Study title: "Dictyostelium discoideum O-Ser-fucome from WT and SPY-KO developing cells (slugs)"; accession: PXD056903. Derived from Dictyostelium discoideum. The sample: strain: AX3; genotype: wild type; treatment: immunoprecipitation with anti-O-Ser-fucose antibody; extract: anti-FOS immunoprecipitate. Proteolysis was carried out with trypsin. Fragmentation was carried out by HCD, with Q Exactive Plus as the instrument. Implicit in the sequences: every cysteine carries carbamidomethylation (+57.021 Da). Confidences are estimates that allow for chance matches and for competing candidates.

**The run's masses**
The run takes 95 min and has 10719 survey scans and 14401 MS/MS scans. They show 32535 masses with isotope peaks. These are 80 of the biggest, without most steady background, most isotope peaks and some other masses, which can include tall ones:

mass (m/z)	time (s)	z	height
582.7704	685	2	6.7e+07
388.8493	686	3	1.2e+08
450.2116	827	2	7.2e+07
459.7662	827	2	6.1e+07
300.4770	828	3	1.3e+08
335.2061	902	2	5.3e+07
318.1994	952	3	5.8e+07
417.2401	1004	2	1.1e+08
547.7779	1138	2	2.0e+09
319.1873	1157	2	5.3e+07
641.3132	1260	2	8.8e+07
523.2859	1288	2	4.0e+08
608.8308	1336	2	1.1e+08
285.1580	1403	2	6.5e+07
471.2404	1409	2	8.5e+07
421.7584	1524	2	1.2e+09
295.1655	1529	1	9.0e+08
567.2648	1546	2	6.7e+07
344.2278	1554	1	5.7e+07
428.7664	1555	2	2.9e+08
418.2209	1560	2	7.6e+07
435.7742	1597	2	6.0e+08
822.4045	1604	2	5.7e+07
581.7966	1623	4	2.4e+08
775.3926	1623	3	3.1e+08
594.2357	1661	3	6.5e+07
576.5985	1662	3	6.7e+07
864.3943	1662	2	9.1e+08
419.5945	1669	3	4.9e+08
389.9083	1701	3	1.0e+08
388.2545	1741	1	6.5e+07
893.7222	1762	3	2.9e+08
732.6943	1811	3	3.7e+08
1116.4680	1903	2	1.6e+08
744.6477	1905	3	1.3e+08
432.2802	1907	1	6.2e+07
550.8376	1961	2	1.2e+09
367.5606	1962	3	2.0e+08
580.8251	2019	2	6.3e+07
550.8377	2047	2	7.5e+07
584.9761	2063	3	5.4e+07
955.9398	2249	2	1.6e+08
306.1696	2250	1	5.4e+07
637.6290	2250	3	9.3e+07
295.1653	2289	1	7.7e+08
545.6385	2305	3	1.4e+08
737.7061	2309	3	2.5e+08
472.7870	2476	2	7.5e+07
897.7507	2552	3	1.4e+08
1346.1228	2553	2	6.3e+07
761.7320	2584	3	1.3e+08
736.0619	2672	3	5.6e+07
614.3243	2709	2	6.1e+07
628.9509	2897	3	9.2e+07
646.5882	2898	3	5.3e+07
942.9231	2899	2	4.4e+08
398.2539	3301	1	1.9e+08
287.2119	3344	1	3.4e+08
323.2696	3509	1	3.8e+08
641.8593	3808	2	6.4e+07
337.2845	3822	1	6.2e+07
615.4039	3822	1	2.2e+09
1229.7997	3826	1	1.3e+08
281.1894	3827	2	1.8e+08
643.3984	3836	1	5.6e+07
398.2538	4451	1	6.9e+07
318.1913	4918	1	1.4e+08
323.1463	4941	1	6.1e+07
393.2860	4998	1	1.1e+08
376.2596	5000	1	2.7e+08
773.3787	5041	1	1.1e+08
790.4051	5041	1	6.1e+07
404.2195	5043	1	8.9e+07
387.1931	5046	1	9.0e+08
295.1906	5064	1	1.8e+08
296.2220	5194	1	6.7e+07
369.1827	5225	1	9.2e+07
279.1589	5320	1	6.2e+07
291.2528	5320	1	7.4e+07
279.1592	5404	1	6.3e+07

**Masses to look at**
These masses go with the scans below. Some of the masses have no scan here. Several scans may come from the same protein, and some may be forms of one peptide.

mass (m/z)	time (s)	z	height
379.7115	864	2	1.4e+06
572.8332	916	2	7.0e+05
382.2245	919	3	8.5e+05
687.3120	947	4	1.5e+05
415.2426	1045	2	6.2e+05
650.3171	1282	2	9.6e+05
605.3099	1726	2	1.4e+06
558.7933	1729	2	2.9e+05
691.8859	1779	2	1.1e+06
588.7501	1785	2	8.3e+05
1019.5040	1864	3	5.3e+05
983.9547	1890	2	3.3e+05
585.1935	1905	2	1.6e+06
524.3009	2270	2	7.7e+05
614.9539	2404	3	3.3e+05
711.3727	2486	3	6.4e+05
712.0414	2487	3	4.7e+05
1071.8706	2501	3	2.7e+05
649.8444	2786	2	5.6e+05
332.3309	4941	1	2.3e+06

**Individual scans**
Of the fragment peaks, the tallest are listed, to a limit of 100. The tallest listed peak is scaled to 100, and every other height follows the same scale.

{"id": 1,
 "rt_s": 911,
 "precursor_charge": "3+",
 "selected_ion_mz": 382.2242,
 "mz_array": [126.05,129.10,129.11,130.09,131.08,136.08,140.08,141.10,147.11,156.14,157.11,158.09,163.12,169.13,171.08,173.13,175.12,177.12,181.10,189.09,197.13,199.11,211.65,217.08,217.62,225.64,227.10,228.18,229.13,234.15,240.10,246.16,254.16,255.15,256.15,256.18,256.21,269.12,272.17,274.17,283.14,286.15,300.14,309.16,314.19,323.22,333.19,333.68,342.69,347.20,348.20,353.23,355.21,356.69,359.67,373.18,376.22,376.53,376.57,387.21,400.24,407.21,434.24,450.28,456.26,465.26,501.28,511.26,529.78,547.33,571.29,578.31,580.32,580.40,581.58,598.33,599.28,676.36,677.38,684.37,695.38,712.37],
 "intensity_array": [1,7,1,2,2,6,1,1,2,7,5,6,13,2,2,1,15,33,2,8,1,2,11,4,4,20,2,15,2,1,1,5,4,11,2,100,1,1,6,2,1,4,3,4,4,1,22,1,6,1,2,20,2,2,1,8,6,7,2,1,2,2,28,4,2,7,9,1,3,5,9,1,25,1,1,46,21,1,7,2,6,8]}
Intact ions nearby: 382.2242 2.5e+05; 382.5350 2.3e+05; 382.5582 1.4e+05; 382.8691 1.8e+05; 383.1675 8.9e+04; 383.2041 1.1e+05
Fragment matches: 175.12 y(1)+ +R, 272.17 y(2)+ +P, 400.24 y(3)+ +Q, 501.28 y(4)+ +T, 598.33 y(5)+ +P, 695.38 y(6)+ +P, 348.20 y(6)++, 256.18 b(2)+ +RV, 353.23 b(3)+ +P, 177.12 b(3)++, 450.28 b(4)+ +P, 225.64 b(4)++, 274.17 b(5)++ +P, 157.11 y(1)-H2O+, 158.09 y(1)-NH3+, 254.16 y(2)-H2O+, 255.15 y(2)-NH3+, 580.32 y(5)-H2O+, 677.38 y(6)-H2O+, 314.19 b(6)-NH3++, 129.11 a(1)+, 228.18 a(2)+, 376.22 p-H2O+++, 169.13 internal VP-CO, 181.10 internal PT-H2O, 197.13 internal VP, 199.11 internal PT
Suggested sequence: RVPPPPTQPR
Match confidence: high, 99%

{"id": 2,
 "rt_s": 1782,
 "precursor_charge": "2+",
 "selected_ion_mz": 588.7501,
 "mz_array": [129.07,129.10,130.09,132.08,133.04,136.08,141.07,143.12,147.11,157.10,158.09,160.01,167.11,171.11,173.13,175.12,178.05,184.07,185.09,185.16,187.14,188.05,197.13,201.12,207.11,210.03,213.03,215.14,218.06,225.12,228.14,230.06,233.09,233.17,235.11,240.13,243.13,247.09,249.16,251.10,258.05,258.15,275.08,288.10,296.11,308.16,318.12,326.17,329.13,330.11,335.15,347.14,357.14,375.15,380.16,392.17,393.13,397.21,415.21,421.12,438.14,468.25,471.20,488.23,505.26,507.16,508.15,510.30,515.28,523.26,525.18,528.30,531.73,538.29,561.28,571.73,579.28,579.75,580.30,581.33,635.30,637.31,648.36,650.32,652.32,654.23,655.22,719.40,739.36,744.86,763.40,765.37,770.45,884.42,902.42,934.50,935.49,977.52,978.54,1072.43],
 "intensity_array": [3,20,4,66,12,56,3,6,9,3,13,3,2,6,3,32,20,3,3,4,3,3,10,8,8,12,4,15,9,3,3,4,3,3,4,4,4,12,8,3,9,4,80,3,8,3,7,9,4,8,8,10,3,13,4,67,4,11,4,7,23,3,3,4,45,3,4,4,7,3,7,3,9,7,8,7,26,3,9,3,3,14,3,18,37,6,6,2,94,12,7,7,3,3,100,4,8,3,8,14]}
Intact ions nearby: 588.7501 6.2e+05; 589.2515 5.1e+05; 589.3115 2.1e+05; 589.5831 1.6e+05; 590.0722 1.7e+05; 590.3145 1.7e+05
Fragment matches: 175.12 y(1)+ +R, 335.15 y(2)+ +C, 392.17 y(3)+ +G, 505.26 y(4)+ +I, 652.32 y(5)+ +F, 739.36 y(6)+ +S, 902.42 y(7)+ +Y, 531.73 y(8)++ +C, 275.08 b(2)+ +NC, 438.14 b(3)+ +Y, 525.18 b(4)+ +S, 158.09 y(1)-NH3+, 318.12 y(2)-NH3+, 375.15 y(3)-NH3+, 488.23 y(4)-NH3+, 635.30 y(5)-NH3+, 884.42 y(7)-H2O+, 258.05 b(2)-NH3+, 421.12 b(3)-NH3+, 507.16 b(4)-H2O+, 508.15 b(4)-NH3+, 654.23 b(5)-H2O+, 655.22 b(5)-NH3+, 247.09 a(2)+, 579.75 p-H2O++, 143.12 internal IG-CO, 171.11 internal IG, 207.11 internal SF-CO, 218.06 internal GC, 233.09 internal YS-H2O, 235.11 internal SF, 251.10 internal YS, 133.04 immonium C(cam), 136.08 immonium Y
Suggested sequence: NCYSFIGCR
Match confidence: high, 99%

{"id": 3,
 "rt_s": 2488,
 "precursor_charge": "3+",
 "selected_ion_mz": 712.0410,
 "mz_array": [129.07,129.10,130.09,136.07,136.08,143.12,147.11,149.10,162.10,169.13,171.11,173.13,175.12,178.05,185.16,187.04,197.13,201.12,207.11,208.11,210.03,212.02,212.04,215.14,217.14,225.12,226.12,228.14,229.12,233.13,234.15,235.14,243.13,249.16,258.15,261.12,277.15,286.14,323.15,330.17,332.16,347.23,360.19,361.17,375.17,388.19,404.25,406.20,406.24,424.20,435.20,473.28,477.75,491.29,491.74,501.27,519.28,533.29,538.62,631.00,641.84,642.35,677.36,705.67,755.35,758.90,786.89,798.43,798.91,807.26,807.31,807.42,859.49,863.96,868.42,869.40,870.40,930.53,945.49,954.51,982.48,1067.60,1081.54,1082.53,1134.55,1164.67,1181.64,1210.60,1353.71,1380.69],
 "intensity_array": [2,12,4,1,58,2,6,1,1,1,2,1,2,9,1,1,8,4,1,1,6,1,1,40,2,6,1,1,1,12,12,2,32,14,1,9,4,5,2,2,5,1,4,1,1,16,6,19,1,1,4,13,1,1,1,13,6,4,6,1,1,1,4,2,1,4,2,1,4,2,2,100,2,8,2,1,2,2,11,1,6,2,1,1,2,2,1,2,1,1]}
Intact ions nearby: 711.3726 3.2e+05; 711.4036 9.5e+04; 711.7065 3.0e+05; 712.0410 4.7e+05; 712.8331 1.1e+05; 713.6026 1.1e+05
Fragment matches: 147.11 y(1)+ +K, 234.15 y(2)+ +S, 347.23 y(3)+ +L, 404.25 y(4)+ +G, 533.29 y(5)+ +E, 859.49 y(8)+ +NLV, 930.53 y(9)+ +A, 1067.60 y(10)+ +H, 1181.64 y(11)+ +N, 641.84 y(12)++ +T, 1353.71 y(13)+ +A, 677.36 y(13)++, 758.90 y(14)++ +Y, 807.42 y(15)++ +P, 863.96 y(16)++ +I, 945.49 y(17)++ +Y, 243.13 b(2)+ +EL, 406.20 b(3)+ +Y, 519.28 b(4)+ +I, 129.10 y(1)-H2O+, 130.09 y(1)-NH3+, 258.15 y(5)-H2O++, 798.91 y(15)-NH3++, 225.12 b(2)-H2O+, 388.19 b(3)-H2O+, 501.27 b(4)-H2O+, 215.14 a(2)+, 491.29 a(4)+, 143.12 internal GL-CO, 171.11 internal GL, 173.13 internal LS-CO, 201.12 internal LS, 228.14 internal NL, 229.12 internal VE, 233.13 internal PY-CO, 249.16 internal LY-CO, 261.12 internal PY, 277.15 internal LY, 286.14 internal VEG, 323.15 internal NHA, 332.16 internal PYA, 136.08 immonium Y
Suggested sequence: ELYIPYATNHANLVEGLSK selected as M+2
Match confidence: high, 99%

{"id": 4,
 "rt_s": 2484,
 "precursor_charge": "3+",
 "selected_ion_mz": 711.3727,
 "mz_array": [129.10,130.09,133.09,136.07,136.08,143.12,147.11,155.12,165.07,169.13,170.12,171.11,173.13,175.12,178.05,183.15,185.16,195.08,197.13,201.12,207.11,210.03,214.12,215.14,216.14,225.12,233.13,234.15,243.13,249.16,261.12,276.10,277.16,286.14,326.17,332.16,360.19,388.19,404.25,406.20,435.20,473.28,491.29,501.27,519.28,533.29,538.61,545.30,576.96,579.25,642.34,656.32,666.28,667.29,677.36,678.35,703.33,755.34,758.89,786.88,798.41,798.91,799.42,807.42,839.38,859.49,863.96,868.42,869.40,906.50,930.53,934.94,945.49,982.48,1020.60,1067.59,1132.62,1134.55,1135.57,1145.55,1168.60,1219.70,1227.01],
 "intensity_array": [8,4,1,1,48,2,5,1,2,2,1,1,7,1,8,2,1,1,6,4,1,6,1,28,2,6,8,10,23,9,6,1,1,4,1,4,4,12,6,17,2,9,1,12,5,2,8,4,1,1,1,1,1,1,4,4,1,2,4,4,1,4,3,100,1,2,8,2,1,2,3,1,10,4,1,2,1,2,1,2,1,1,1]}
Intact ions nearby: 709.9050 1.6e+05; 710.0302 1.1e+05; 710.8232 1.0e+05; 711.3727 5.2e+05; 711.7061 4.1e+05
Fragment matches: 147.11 y(1)+ +K, 234.15 y(2)+ +S, 404.25 y(4)+ +GL, 533.29 y(5)+ +E, 859.49 y(8)+ +NLV, 930.53 y(9)+ +A, 1067.59 y(10)+ +H, 677.36 y(13)++ +ATN, 758.89 y(14)++ +Y, 807.42 y(15)++ +P, 863.96 y(16)++ +I, 945.49 y(17)++ +Y, 243.13 b(2)+ +EL, 406.20 b(3)+ +Y, 519.28 b(4)+ +I, 129.10 y(1)-H2O+, 130.09 y(1)-NH3+, 216.14 y(2)-H2O+, 798.41 y(15)-H2O++, 798.91 y(15)-NH3++, 225.12 b(2)-H2O+, 388.19 b(3)-H2O+, 501.27 b(4)-H2O+, 215.14 a(2)+, 491.29 a(4)+, 143.12 internal GL-CO, 171.11 internal GL, 173.13 internal LS-CO, 201.12 internal LS, 233.13 internal PY-CO, 249.16 internal LY-CO, 261.12 internal PY, 277.16 internal LY, 286.14 internal VEG, 332.16 internal PYA, 136.08 immonium Y
Suggested sequence: ELYIPYATNHANLVEGLSK
Match confidence: high, 99%

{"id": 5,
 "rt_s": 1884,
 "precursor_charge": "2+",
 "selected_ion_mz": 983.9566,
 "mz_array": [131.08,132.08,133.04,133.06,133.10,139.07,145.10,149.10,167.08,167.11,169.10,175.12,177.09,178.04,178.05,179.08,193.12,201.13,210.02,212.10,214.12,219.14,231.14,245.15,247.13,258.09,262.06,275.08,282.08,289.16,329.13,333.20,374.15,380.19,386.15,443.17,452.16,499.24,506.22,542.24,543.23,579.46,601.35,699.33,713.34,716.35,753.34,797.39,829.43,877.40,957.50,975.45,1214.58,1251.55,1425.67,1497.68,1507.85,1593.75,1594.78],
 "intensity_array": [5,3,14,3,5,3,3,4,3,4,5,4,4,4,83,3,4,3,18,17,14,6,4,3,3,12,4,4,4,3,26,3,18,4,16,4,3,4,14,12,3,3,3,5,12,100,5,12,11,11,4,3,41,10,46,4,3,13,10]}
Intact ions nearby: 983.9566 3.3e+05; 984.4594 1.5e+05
Fragment matches: 175.12 y(1)+ +R, 289.16 y(2)+ +N, 506.22 y(4)+ +GC, 716.35 y(6)+ +PL, 829.43 y(7)+ +I, 957.50 y(8)+ +Q, 1214.58 y(10)+ +PC, 1425.67 y(12)+ +PN, 713.34 y(12)++, 1593.75 y(14)+ +PA, 797.39 y(14)++, 877.40 y(15)++ +C, 214.12 b(2)+ +VN, 374.15 b(3)+ +C, 542.24 b(5)+ +PA, 753.34 b(7)+ +PN, 1251.55 b(11)+, 699.33 y(6)-NH3+, 975.45 p-NH3++, 212.10 internal PN, 258.09 internal CP, 275.08 internal NC, 329.13 internal CPA, 380.19 internal PAPN, 386.15 internal PCQ, 443.17 internal NCPA, 499.24 internal PCQI, 133.04 immonium C(cam)
Suggested sequence: VNCPAPNPCQIPLGCNR
Match confidence: high, 99%

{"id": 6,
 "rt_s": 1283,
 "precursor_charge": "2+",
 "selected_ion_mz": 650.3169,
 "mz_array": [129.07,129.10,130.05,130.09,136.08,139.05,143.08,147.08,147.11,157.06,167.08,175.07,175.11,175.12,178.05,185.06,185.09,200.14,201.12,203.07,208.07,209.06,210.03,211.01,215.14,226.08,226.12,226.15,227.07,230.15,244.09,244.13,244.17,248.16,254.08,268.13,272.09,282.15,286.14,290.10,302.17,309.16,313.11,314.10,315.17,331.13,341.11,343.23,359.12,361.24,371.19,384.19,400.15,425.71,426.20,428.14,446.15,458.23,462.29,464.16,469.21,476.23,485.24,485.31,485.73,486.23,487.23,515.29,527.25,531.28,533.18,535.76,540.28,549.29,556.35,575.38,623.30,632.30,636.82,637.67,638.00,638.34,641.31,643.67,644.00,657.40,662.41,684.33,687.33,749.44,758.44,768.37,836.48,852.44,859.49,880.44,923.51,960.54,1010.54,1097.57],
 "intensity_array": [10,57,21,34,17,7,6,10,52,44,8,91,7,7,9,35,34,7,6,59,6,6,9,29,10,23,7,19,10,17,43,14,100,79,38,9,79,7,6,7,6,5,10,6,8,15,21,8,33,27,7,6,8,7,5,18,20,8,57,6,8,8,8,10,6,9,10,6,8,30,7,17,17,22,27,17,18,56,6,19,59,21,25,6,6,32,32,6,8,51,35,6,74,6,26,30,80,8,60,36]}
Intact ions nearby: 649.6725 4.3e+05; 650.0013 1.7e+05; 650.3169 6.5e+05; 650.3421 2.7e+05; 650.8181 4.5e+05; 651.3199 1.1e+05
Fragment matches: 147.11 y(1)+ +K, 248.16 y(2)+ +T, 361.24 y(3)+ +I, 462.29 y(4)+ +T, 575.38 y(5)+ +I, 662.41 y(6)+ +S, 749.44 y(7)+ +S, 836.48 y(8)+ +S, 923.51 y(9)+ +S, 1010.54 y(10)+ +S, 1097.57 y(11)+ +S, 549.29 y(11)++, 203.07 b(2)+ +DS, 290.10 b(3)+ +S, 464.16 b(5)+ +SS, 129.10 y(1)-H2O+, 130.09 y(1)-NH3+, 230.15 y(2)-H2O+, 343.23 y(3)-H2O+, 540.28 y(11)-H2O++, 185.06 b(2)-H2O+, 272.09 b(3)-H2O+, 359.12 b(4)-H2O+, 446.15 b(5)-H2O+, 533.18 b(6)-H2O+, 175.07 a(2)+, 641.31 p-H2O++, 201.12 internal SI, 215.14 internal IT, 302.17 internal SIT
Suggested sequence: DSSSSSSSITITK
Match confidence: high, 99%
Probably co-isolated: KDQNPTTTTTTTTAAAVPK (3+), giving 244.13 b(2)+, 244.17 y(2)+, 485.31 y(5)+, 486.23 b(4)+, 556.35 y(6)+, 657.40 y(7)+, 859.49 y(9)+, 960.54 y(10)+

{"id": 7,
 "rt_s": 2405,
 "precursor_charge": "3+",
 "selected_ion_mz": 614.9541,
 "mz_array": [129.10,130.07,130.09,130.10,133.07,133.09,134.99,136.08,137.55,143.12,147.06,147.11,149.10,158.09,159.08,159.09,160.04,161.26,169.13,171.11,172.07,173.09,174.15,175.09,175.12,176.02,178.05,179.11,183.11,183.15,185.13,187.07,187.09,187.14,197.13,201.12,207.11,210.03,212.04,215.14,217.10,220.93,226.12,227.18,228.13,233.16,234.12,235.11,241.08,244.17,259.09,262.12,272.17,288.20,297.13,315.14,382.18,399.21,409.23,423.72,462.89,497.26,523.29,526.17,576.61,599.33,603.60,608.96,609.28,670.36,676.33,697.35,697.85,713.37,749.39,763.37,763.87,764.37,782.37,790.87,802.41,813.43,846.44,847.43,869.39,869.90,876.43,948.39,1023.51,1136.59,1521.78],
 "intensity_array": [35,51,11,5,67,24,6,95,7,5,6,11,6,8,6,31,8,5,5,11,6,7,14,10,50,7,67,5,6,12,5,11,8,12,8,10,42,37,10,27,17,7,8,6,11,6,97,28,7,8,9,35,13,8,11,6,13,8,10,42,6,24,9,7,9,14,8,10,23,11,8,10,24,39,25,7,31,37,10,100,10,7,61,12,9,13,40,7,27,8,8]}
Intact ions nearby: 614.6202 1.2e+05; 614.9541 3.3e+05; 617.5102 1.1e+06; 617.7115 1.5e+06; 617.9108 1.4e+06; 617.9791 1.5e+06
Fragment matches: 175.12 y(1)+ +R, 399.21 y(3)+ +SH, 599.33 y(5)+ +SL, 713.37 y(6)+ +N, 876.43 y(7)+ +Y, 1023.51 y(8)+ +F, 1136.59 y(9)+ +L, 697.85 y(11)++ +EE, 790.87 y(13)++ +GE, 576.61 y(14)+++ +F, 262.12 b(2)+ +NF, 158.09 y(1)-NH3+, 782.37 y(13)-NH3++, 234.12 a(2)+, 136.08 immonium Y
Suggested sequence: NFGEEELFYNSLSHR selected as M+1
Match confidence: high, 99%

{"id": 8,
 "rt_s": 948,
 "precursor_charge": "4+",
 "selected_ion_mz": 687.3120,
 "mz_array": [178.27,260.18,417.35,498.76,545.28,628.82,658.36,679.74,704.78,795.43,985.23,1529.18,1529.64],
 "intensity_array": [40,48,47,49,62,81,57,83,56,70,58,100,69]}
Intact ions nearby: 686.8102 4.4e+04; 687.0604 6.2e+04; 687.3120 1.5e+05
Fragment matches: 545.28 y(5)+, 658.36 y(6)+ +I, 795.43 y(7)+ +H, 628.82 y(12)++
Suggested sequence: ESQNHNQQSSSSSSSSSSLHINGAQR selected as M+2
Match confidence: low, 60%

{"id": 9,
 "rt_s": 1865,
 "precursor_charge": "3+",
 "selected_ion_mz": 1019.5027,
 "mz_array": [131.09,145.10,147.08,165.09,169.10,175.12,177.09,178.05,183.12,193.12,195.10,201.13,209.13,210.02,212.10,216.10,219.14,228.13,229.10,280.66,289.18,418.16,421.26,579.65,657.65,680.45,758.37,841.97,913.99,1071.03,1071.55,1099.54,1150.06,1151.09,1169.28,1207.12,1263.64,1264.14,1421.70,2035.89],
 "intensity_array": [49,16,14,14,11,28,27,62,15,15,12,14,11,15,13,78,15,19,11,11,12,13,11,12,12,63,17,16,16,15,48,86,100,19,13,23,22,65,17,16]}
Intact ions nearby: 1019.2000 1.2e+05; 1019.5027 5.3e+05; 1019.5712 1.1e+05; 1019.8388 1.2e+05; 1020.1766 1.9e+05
Fragment matches: 175.12 y(1)+ +R, 680.45 y(6)+, 1071.03 y(24)++, 1099.54 y(25)++ +G, 1150.06 y(26)++ +T, 1263.64 y(28)++ +NL, 216.10 b(2)+ +SQ, 418.16 b(4)+ +SD, 758.37 b(7)+ +LNL, 228.13 internal LN, 1264.14 y(28)++ isotope
Suggested sequence: SQSDLNLTGGGNSGSGSGSGGSTPTGRPPLVVR
Match confidence: fairly high, 90%

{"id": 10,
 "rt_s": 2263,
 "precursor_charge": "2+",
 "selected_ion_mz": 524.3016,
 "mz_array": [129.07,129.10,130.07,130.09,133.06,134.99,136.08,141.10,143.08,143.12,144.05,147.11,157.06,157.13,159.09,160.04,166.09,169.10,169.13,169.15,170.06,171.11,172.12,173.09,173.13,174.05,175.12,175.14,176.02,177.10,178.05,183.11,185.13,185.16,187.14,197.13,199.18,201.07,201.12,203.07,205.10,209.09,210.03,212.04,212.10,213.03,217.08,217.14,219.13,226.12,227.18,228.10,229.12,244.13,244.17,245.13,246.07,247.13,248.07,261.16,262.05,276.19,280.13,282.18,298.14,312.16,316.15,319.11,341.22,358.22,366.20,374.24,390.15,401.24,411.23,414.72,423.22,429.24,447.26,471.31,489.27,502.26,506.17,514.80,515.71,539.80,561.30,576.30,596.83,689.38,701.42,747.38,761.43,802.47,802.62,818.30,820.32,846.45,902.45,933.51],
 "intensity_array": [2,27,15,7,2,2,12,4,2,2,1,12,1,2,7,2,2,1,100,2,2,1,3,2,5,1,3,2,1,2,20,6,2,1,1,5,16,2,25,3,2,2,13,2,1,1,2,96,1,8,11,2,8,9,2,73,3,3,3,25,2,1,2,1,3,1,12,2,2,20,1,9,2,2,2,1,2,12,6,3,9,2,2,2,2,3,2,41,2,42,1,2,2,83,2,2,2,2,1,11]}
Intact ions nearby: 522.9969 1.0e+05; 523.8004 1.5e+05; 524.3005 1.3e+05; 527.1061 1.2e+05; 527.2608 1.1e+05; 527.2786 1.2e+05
Fragment matches: 147.11 y(1)+ +K, 261.16 y(2)+ +N, 374.24 y(3)+ +I, 489.27 y(4)+ +D, 576.30 y(5)+ +S, 689.38 y(6)+ +L, 802.47 y(7)+ +L, 933.51 y(8)+ +M, 245.13 b(2)+ +LM, 358.22 b(3)+ +L, 471.31 b(4)+ +L, 129.10 y(1)-H2O+, 130.09 y(1)-NH3+, 244.13 y(2)-NH3+, 217.14 a(2)+, 514.80 p-H2O++, 173.13 internal LS-CO, 183.11 internal LS-H2O, 199.18 internal LL-CO, 201.12 internal LS, 203.07 internal SD, 227.18 internal LL, 229.12 internal DI, 298.14 internal LSD-H2O, 316.15 internal LSD, 429.24 internal LLSD
Suggested sequence: LMLLSDINK selected as M+1
Match confidence: high, 99%

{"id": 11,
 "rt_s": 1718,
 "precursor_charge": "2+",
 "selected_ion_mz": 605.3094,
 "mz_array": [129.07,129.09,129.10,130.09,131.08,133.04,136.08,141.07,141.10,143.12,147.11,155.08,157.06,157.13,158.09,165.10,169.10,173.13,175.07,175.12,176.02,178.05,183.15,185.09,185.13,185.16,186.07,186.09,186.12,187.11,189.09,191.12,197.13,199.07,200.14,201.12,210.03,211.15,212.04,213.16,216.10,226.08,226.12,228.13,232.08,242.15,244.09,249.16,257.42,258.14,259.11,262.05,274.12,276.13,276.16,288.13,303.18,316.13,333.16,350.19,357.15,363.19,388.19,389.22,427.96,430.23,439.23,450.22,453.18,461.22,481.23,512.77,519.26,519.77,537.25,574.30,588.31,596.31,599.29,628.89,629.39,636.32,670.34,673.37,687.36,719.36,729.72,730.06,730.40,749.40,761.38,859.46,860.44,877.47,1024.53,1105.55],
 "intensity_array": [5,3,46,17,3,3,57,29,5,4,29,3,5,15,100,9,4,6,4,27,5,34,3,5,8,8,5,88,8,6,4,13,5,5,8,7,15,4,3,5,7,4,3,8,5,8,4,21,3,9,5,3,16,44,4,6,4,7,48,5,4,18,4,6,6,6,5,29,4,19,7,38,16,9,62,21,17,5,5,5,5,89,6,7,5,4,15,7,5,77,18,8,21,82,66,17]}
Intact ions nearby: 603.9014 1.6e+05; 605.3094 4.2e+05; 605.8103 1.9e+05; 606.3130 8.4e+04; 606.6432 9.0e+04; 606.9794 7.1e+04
Fragment matches: 147.11 y(1)+ +K, 276.16 y(2)+ +E, 363.19 y(3)+ +S, 450.22 y(4)+ +S, 537.25 y(5)+ +S, 636.32 y(6)+ +V, 749.40 y(7)+ +I, 877.47 y(8)+ +Q, 439.23 y(8)++, 1024.53 y(9)+ +F, 512.77 y(9)++, 186.09 b(2)+ +NA, 333.16 b(3)+ +F, 461.22 b(4)+ +Q, 574.30 b(5)+ +I, 673.37 b(6)+ +V, 129.10 y(1)-H2O+, 130.09 y(1)-NH3+, 258.14 y(2)-H2O+, 859.46 y(8)-H2O+, 860.44 y(8)-NH3+, 430.23 y(8)-H2O++, 316.13 b(3)-NH3+, 158.09 a(2)+, 596.31 p-H2O++, 157.06 internal SS-H2O, 169.10 internal VS-H2O, 175.07 internal SS, 185.16 internal IV-CO, 187.11 internal VS, 213.16 internal IV, 242.15 internal QI, 276.13 internal FQ
Suggested sequence: NAFQIVSSSEK
Match confidence: high, 99%

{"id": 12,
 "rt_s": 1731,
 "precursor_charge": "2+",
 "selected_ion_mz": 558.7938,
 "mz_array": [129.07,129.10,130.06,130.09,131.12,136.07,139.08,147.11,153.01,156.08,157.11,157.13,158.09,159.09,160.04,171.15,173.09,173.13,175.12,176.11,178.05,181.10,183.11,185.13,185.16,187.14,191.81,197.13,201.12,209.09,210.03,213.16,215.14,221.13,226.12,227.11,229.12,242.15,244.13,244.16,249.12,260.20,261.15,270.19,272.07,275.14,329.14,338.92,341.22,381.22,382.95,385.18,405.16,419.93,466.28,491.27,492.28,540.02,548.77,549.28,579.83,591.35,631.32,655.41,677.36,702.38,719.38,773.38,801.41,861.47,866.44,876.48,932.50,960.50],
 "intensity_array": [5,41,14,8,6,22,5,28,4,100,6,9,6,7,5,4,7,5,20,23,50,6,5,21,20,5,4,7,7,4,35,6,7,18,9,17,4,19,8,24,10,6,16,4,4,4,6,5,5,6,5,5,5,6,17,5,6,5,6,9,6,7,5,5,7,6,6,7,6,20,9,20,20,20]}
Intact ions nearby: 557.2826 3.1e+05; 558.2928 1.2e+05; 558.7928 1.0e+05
Fragment matches: nothing assigned
Suggested sequence: none found

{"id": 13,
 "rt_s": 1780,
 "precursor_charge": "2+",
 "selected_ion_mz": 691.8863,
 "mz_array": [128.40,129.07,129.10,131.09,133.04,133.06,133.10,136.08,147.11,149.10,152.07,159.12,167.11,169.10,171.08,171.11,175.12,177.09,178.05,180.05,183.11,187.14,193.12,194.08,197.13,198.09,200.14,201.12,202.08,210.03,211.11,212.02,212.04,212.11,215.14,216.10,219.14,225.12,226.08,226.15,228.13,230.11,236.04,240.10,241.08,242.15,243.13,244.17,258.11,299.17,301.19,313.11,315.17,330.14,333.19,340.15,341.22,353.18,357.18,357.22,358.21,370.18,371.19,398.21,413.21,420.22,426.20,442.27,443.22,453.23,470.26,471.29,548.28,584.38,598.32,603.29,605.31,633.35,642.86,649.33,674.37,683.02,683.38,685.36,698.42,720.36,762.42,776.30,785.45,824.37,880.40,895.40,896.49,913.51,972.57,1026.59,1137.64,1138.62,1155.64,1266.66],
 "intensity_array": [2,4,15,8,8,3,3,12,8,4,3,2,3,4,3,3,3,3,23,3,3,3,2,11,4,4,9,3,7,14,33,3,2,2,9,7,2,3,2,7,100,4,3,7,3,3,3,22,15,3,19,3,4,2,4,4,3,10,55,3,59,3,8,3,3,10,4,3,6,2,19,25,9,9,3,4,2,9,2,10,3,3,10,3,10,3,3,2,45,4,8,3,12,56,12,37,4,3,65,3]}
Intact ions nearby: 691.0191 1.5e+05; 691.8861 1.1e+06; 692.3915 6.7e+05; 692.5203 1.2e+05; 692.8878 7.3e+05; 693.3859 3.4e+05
Fragment matches: 147.11 y(1)+ +K, 244.17 y(2)+ +P, 301.19 y(3)+ +G, 358.21 y(4)+ +G, 471.29 y(5)+ +I, 584.38 y(6)+ +L, 698.42 y(7)+ +N, 785.45 y(8)+ +S, 913.51 y(9)+ +Q, 1026.59 y(10)+ +I, 1155.64 y(11)+ +E, 228.13 b(2)+ +VQ, 357.18 b(3)+ +E, 470.26 b(4)+ +I, 598.32 b(5)+ +Q, 685.36 b(6)+ +S, 129.10 y(1)-H2O+, 226.15 y(2)-H2O+, 896.49 y(9)-NH3+, 1138.62 y(11)-NH3+, 1266.66 y(12)-NH3+, 633.35 y(12)-H2O++, 211.11 b(2)-NH3+, 340.15 b(3)-NH3+, 453.23 b(4)-NH3+, 200.14 a(2)+, 442.27 a(4)+, 683.38 p-NH3++, 171.11 internal IG, 198.09 internal QS-H2O, 202.08 internal SN, 215.14 internal EI-CO, 216.10 internal QS, 225.12 internal EI-H2O, 230.11 internal QE-CO, 240.10 internal QE-H2O, 242.15 internal IQ, 243.13 internal EI, 258.11 internal QE, 315.17 internal SNL, 330.14 internal QSN, 341.22 internal NLI, 353.18 internal QEI-H2O, 371.19 internal QEI, 443.22 internal IQSN
Suggested sequence: VQEIQSNLIGGPK
Match confidence: high, 99%

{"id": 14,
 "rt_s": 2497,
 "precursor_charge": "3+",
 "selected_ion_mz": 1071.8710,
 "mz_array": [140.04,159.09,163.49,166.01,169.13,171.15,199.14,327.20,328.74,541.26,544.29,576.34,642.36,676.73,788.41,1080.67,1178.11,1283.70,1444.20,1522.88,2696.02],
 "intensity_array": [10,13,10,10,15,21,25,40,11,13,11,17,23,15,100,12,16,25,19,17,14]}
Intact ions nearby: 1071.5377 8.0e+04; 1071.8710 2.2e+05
Fragment matches: 576.34 y(5)+, 788.41 y(7)+ +PD, 544.29 y(9)++ +WI, 1283.70 y(11)+ +PV, 642.36 y(11)++, 1178.11 y(21)++, 199.14 b(2)+ +VV, 327.20 b(3)+ +Q, 171.15 a(2)+, 541.26 internal PDKEA, 159.09 immonium W
Suggested sequence: VVQESSDITNSQLNADEVPVWIPDKEATK selected as M+1
Match confidence: fairly high, 90%

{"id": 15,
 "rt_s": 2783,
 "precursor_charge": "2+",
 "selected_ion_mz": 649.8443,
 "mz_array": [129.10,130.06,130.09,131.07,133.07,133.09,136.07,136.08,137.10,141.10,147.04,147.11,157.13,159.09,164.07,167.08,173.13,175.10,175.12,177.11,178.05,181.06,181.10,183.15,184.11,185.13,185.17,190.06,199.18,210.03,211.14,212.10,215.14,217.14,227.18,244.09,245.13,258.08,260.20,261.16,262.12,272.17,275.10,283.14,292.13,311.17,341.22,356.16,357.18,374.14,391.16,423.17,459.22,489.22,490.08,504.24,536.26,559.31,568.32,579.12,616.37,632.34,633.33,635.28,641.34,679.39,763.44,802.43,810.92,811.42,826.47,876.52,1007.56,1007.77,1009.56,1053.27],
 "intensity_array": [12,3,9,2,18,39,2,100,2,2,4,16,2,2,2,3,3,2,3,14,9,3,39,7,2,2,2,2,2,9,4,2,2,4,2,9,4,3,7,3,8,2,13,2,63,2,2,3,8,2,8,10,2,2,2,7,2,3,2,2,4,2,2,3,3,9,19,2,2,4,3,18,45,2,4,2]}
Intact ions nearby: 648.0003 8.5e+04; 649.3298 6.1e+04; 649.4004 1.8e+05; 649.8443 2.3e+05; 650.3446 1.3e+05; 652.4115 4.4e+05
Fragment matches: 147.11 y(1)+ +K, 260.20 y(2)+ +L, 616.37 y(5)+ +NEI, 763.44 y(6)+ +F, 876.52 y(7)+ +L, 1007.56 y(8)+ +M, 568.32 y(9)++ +Q, 292.13 b(2)+ +YQ, 423.17 b(3)+ +M, 536.26 b(4)+ +L, 129.10 y(1)-H2O+, 130.09 y(1)-NH3+, 559.31 y(9)-H2O++, 275.10 b(2)-NH3+, 641.34 p-NH3++, 199.18 internal IL-CO, 217.14 internal ML-CO, 227.18 internal IL, 244.09 internal NE, 245.13 internal ML, 261.16 internal LF, 262.12 internal FN, 357.18 internal NEI, 391.16 internal FNE, 504.24 internal LFNE, 136.08 immonium Y
Suggested sequence: YQMLFNEILK
Match confidence: high, 99%

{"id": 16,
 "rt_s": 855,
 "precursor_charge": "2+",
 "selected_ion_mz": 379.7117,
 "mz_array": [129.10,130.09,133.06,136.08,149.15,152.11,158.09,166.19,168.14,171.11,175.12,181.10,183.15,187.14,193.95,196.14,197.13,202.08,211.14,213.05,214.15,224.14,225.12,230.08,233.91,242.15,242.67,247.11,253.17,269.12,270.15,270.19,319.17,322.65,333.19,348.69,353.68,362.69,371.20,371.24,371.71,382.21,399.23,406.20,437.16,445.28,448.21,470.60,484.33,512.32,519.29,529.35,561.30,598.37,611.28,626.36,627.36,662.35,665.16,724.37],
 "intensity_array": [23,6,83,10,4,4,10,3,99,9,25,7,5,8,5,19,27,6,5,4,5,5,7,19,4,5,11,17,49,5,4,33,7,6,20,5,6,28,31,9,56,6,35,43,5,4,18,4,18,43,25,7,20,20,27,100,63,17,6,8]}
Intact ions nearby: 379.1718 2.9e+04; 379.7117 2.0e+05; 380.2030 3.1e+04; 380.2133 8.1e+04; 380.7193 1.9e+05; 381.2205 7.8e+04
Fragment matches: nothing assigned
Suggested sequence: unidentified

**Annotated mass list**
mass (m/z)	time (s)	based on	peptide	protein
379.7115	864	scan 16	unlabelled	-
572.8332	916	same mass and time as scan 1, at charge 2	RVPPPPTQPR	gxcX
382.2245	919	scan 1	RVPPPPTQPR	gxcX
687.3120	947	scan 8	ESQNHNQQSSSSSSSSSSLHINGAQR selected as M+2 (uncertain)	gxcX, if the peptide is right
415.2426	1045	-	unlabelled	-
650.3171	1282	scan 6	DSSSSSSSITITK	gxcX
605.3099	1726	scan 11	NAFQIVSSSEK	gxcX
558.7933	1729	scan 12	unlabelled	-
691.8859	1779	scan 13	VQEIQSNLIGGPK	gxcX
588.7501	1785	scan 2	NCYSFIGCR	Uncharacterized protein (Q55BT6)
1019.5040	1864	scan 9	SQSDLNLTGGGNSGSGSGSGGSTPTGRPPLVVR	gxcX
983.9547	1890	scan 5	VNCPAPNPCQIPLGCNR	Uncharacterized protein (Q55BT6)
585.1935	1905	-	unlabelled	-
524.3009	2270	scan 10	LMLLSDINK selected as M+1	gxcX
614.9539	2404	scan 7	NFGEEELFYNSLSHR selected as M+1	gxcX
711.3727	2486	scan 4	ELYIPYATNHANLVEGLSK	gxcX
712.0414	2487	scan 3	ELYIPYATNHANLVEGLSK selected as M+2	gxcX
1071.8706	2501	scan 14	VVQESSDITNSQLNADEVPVWIPDKEATK selected as M+1	gxcX
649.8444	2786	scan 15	YQMLFNEILK	gxcX
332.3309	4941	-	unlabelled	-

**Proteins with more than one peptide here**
- Scans 1, 3, 4, 6, 7, 9, 10, 11, 13, 14 and 15: 10 peptides of Pleckstrin domain-containing protein (gxcX, Q86HN1). These scans cover residues 104-118, 205-223, 264-273, 312-324, 414-422, 434-444, 473-501, 679-691, 700-732 and 976-985 of its 1165 residues. Scan 8 may belong here too.
- Scans 2 and 5: 2 peptides of Uncharacterized protein (DDB_G0270368, Q55BT6). These scans cover residues 32-40 and 100-116 of its 370 residues.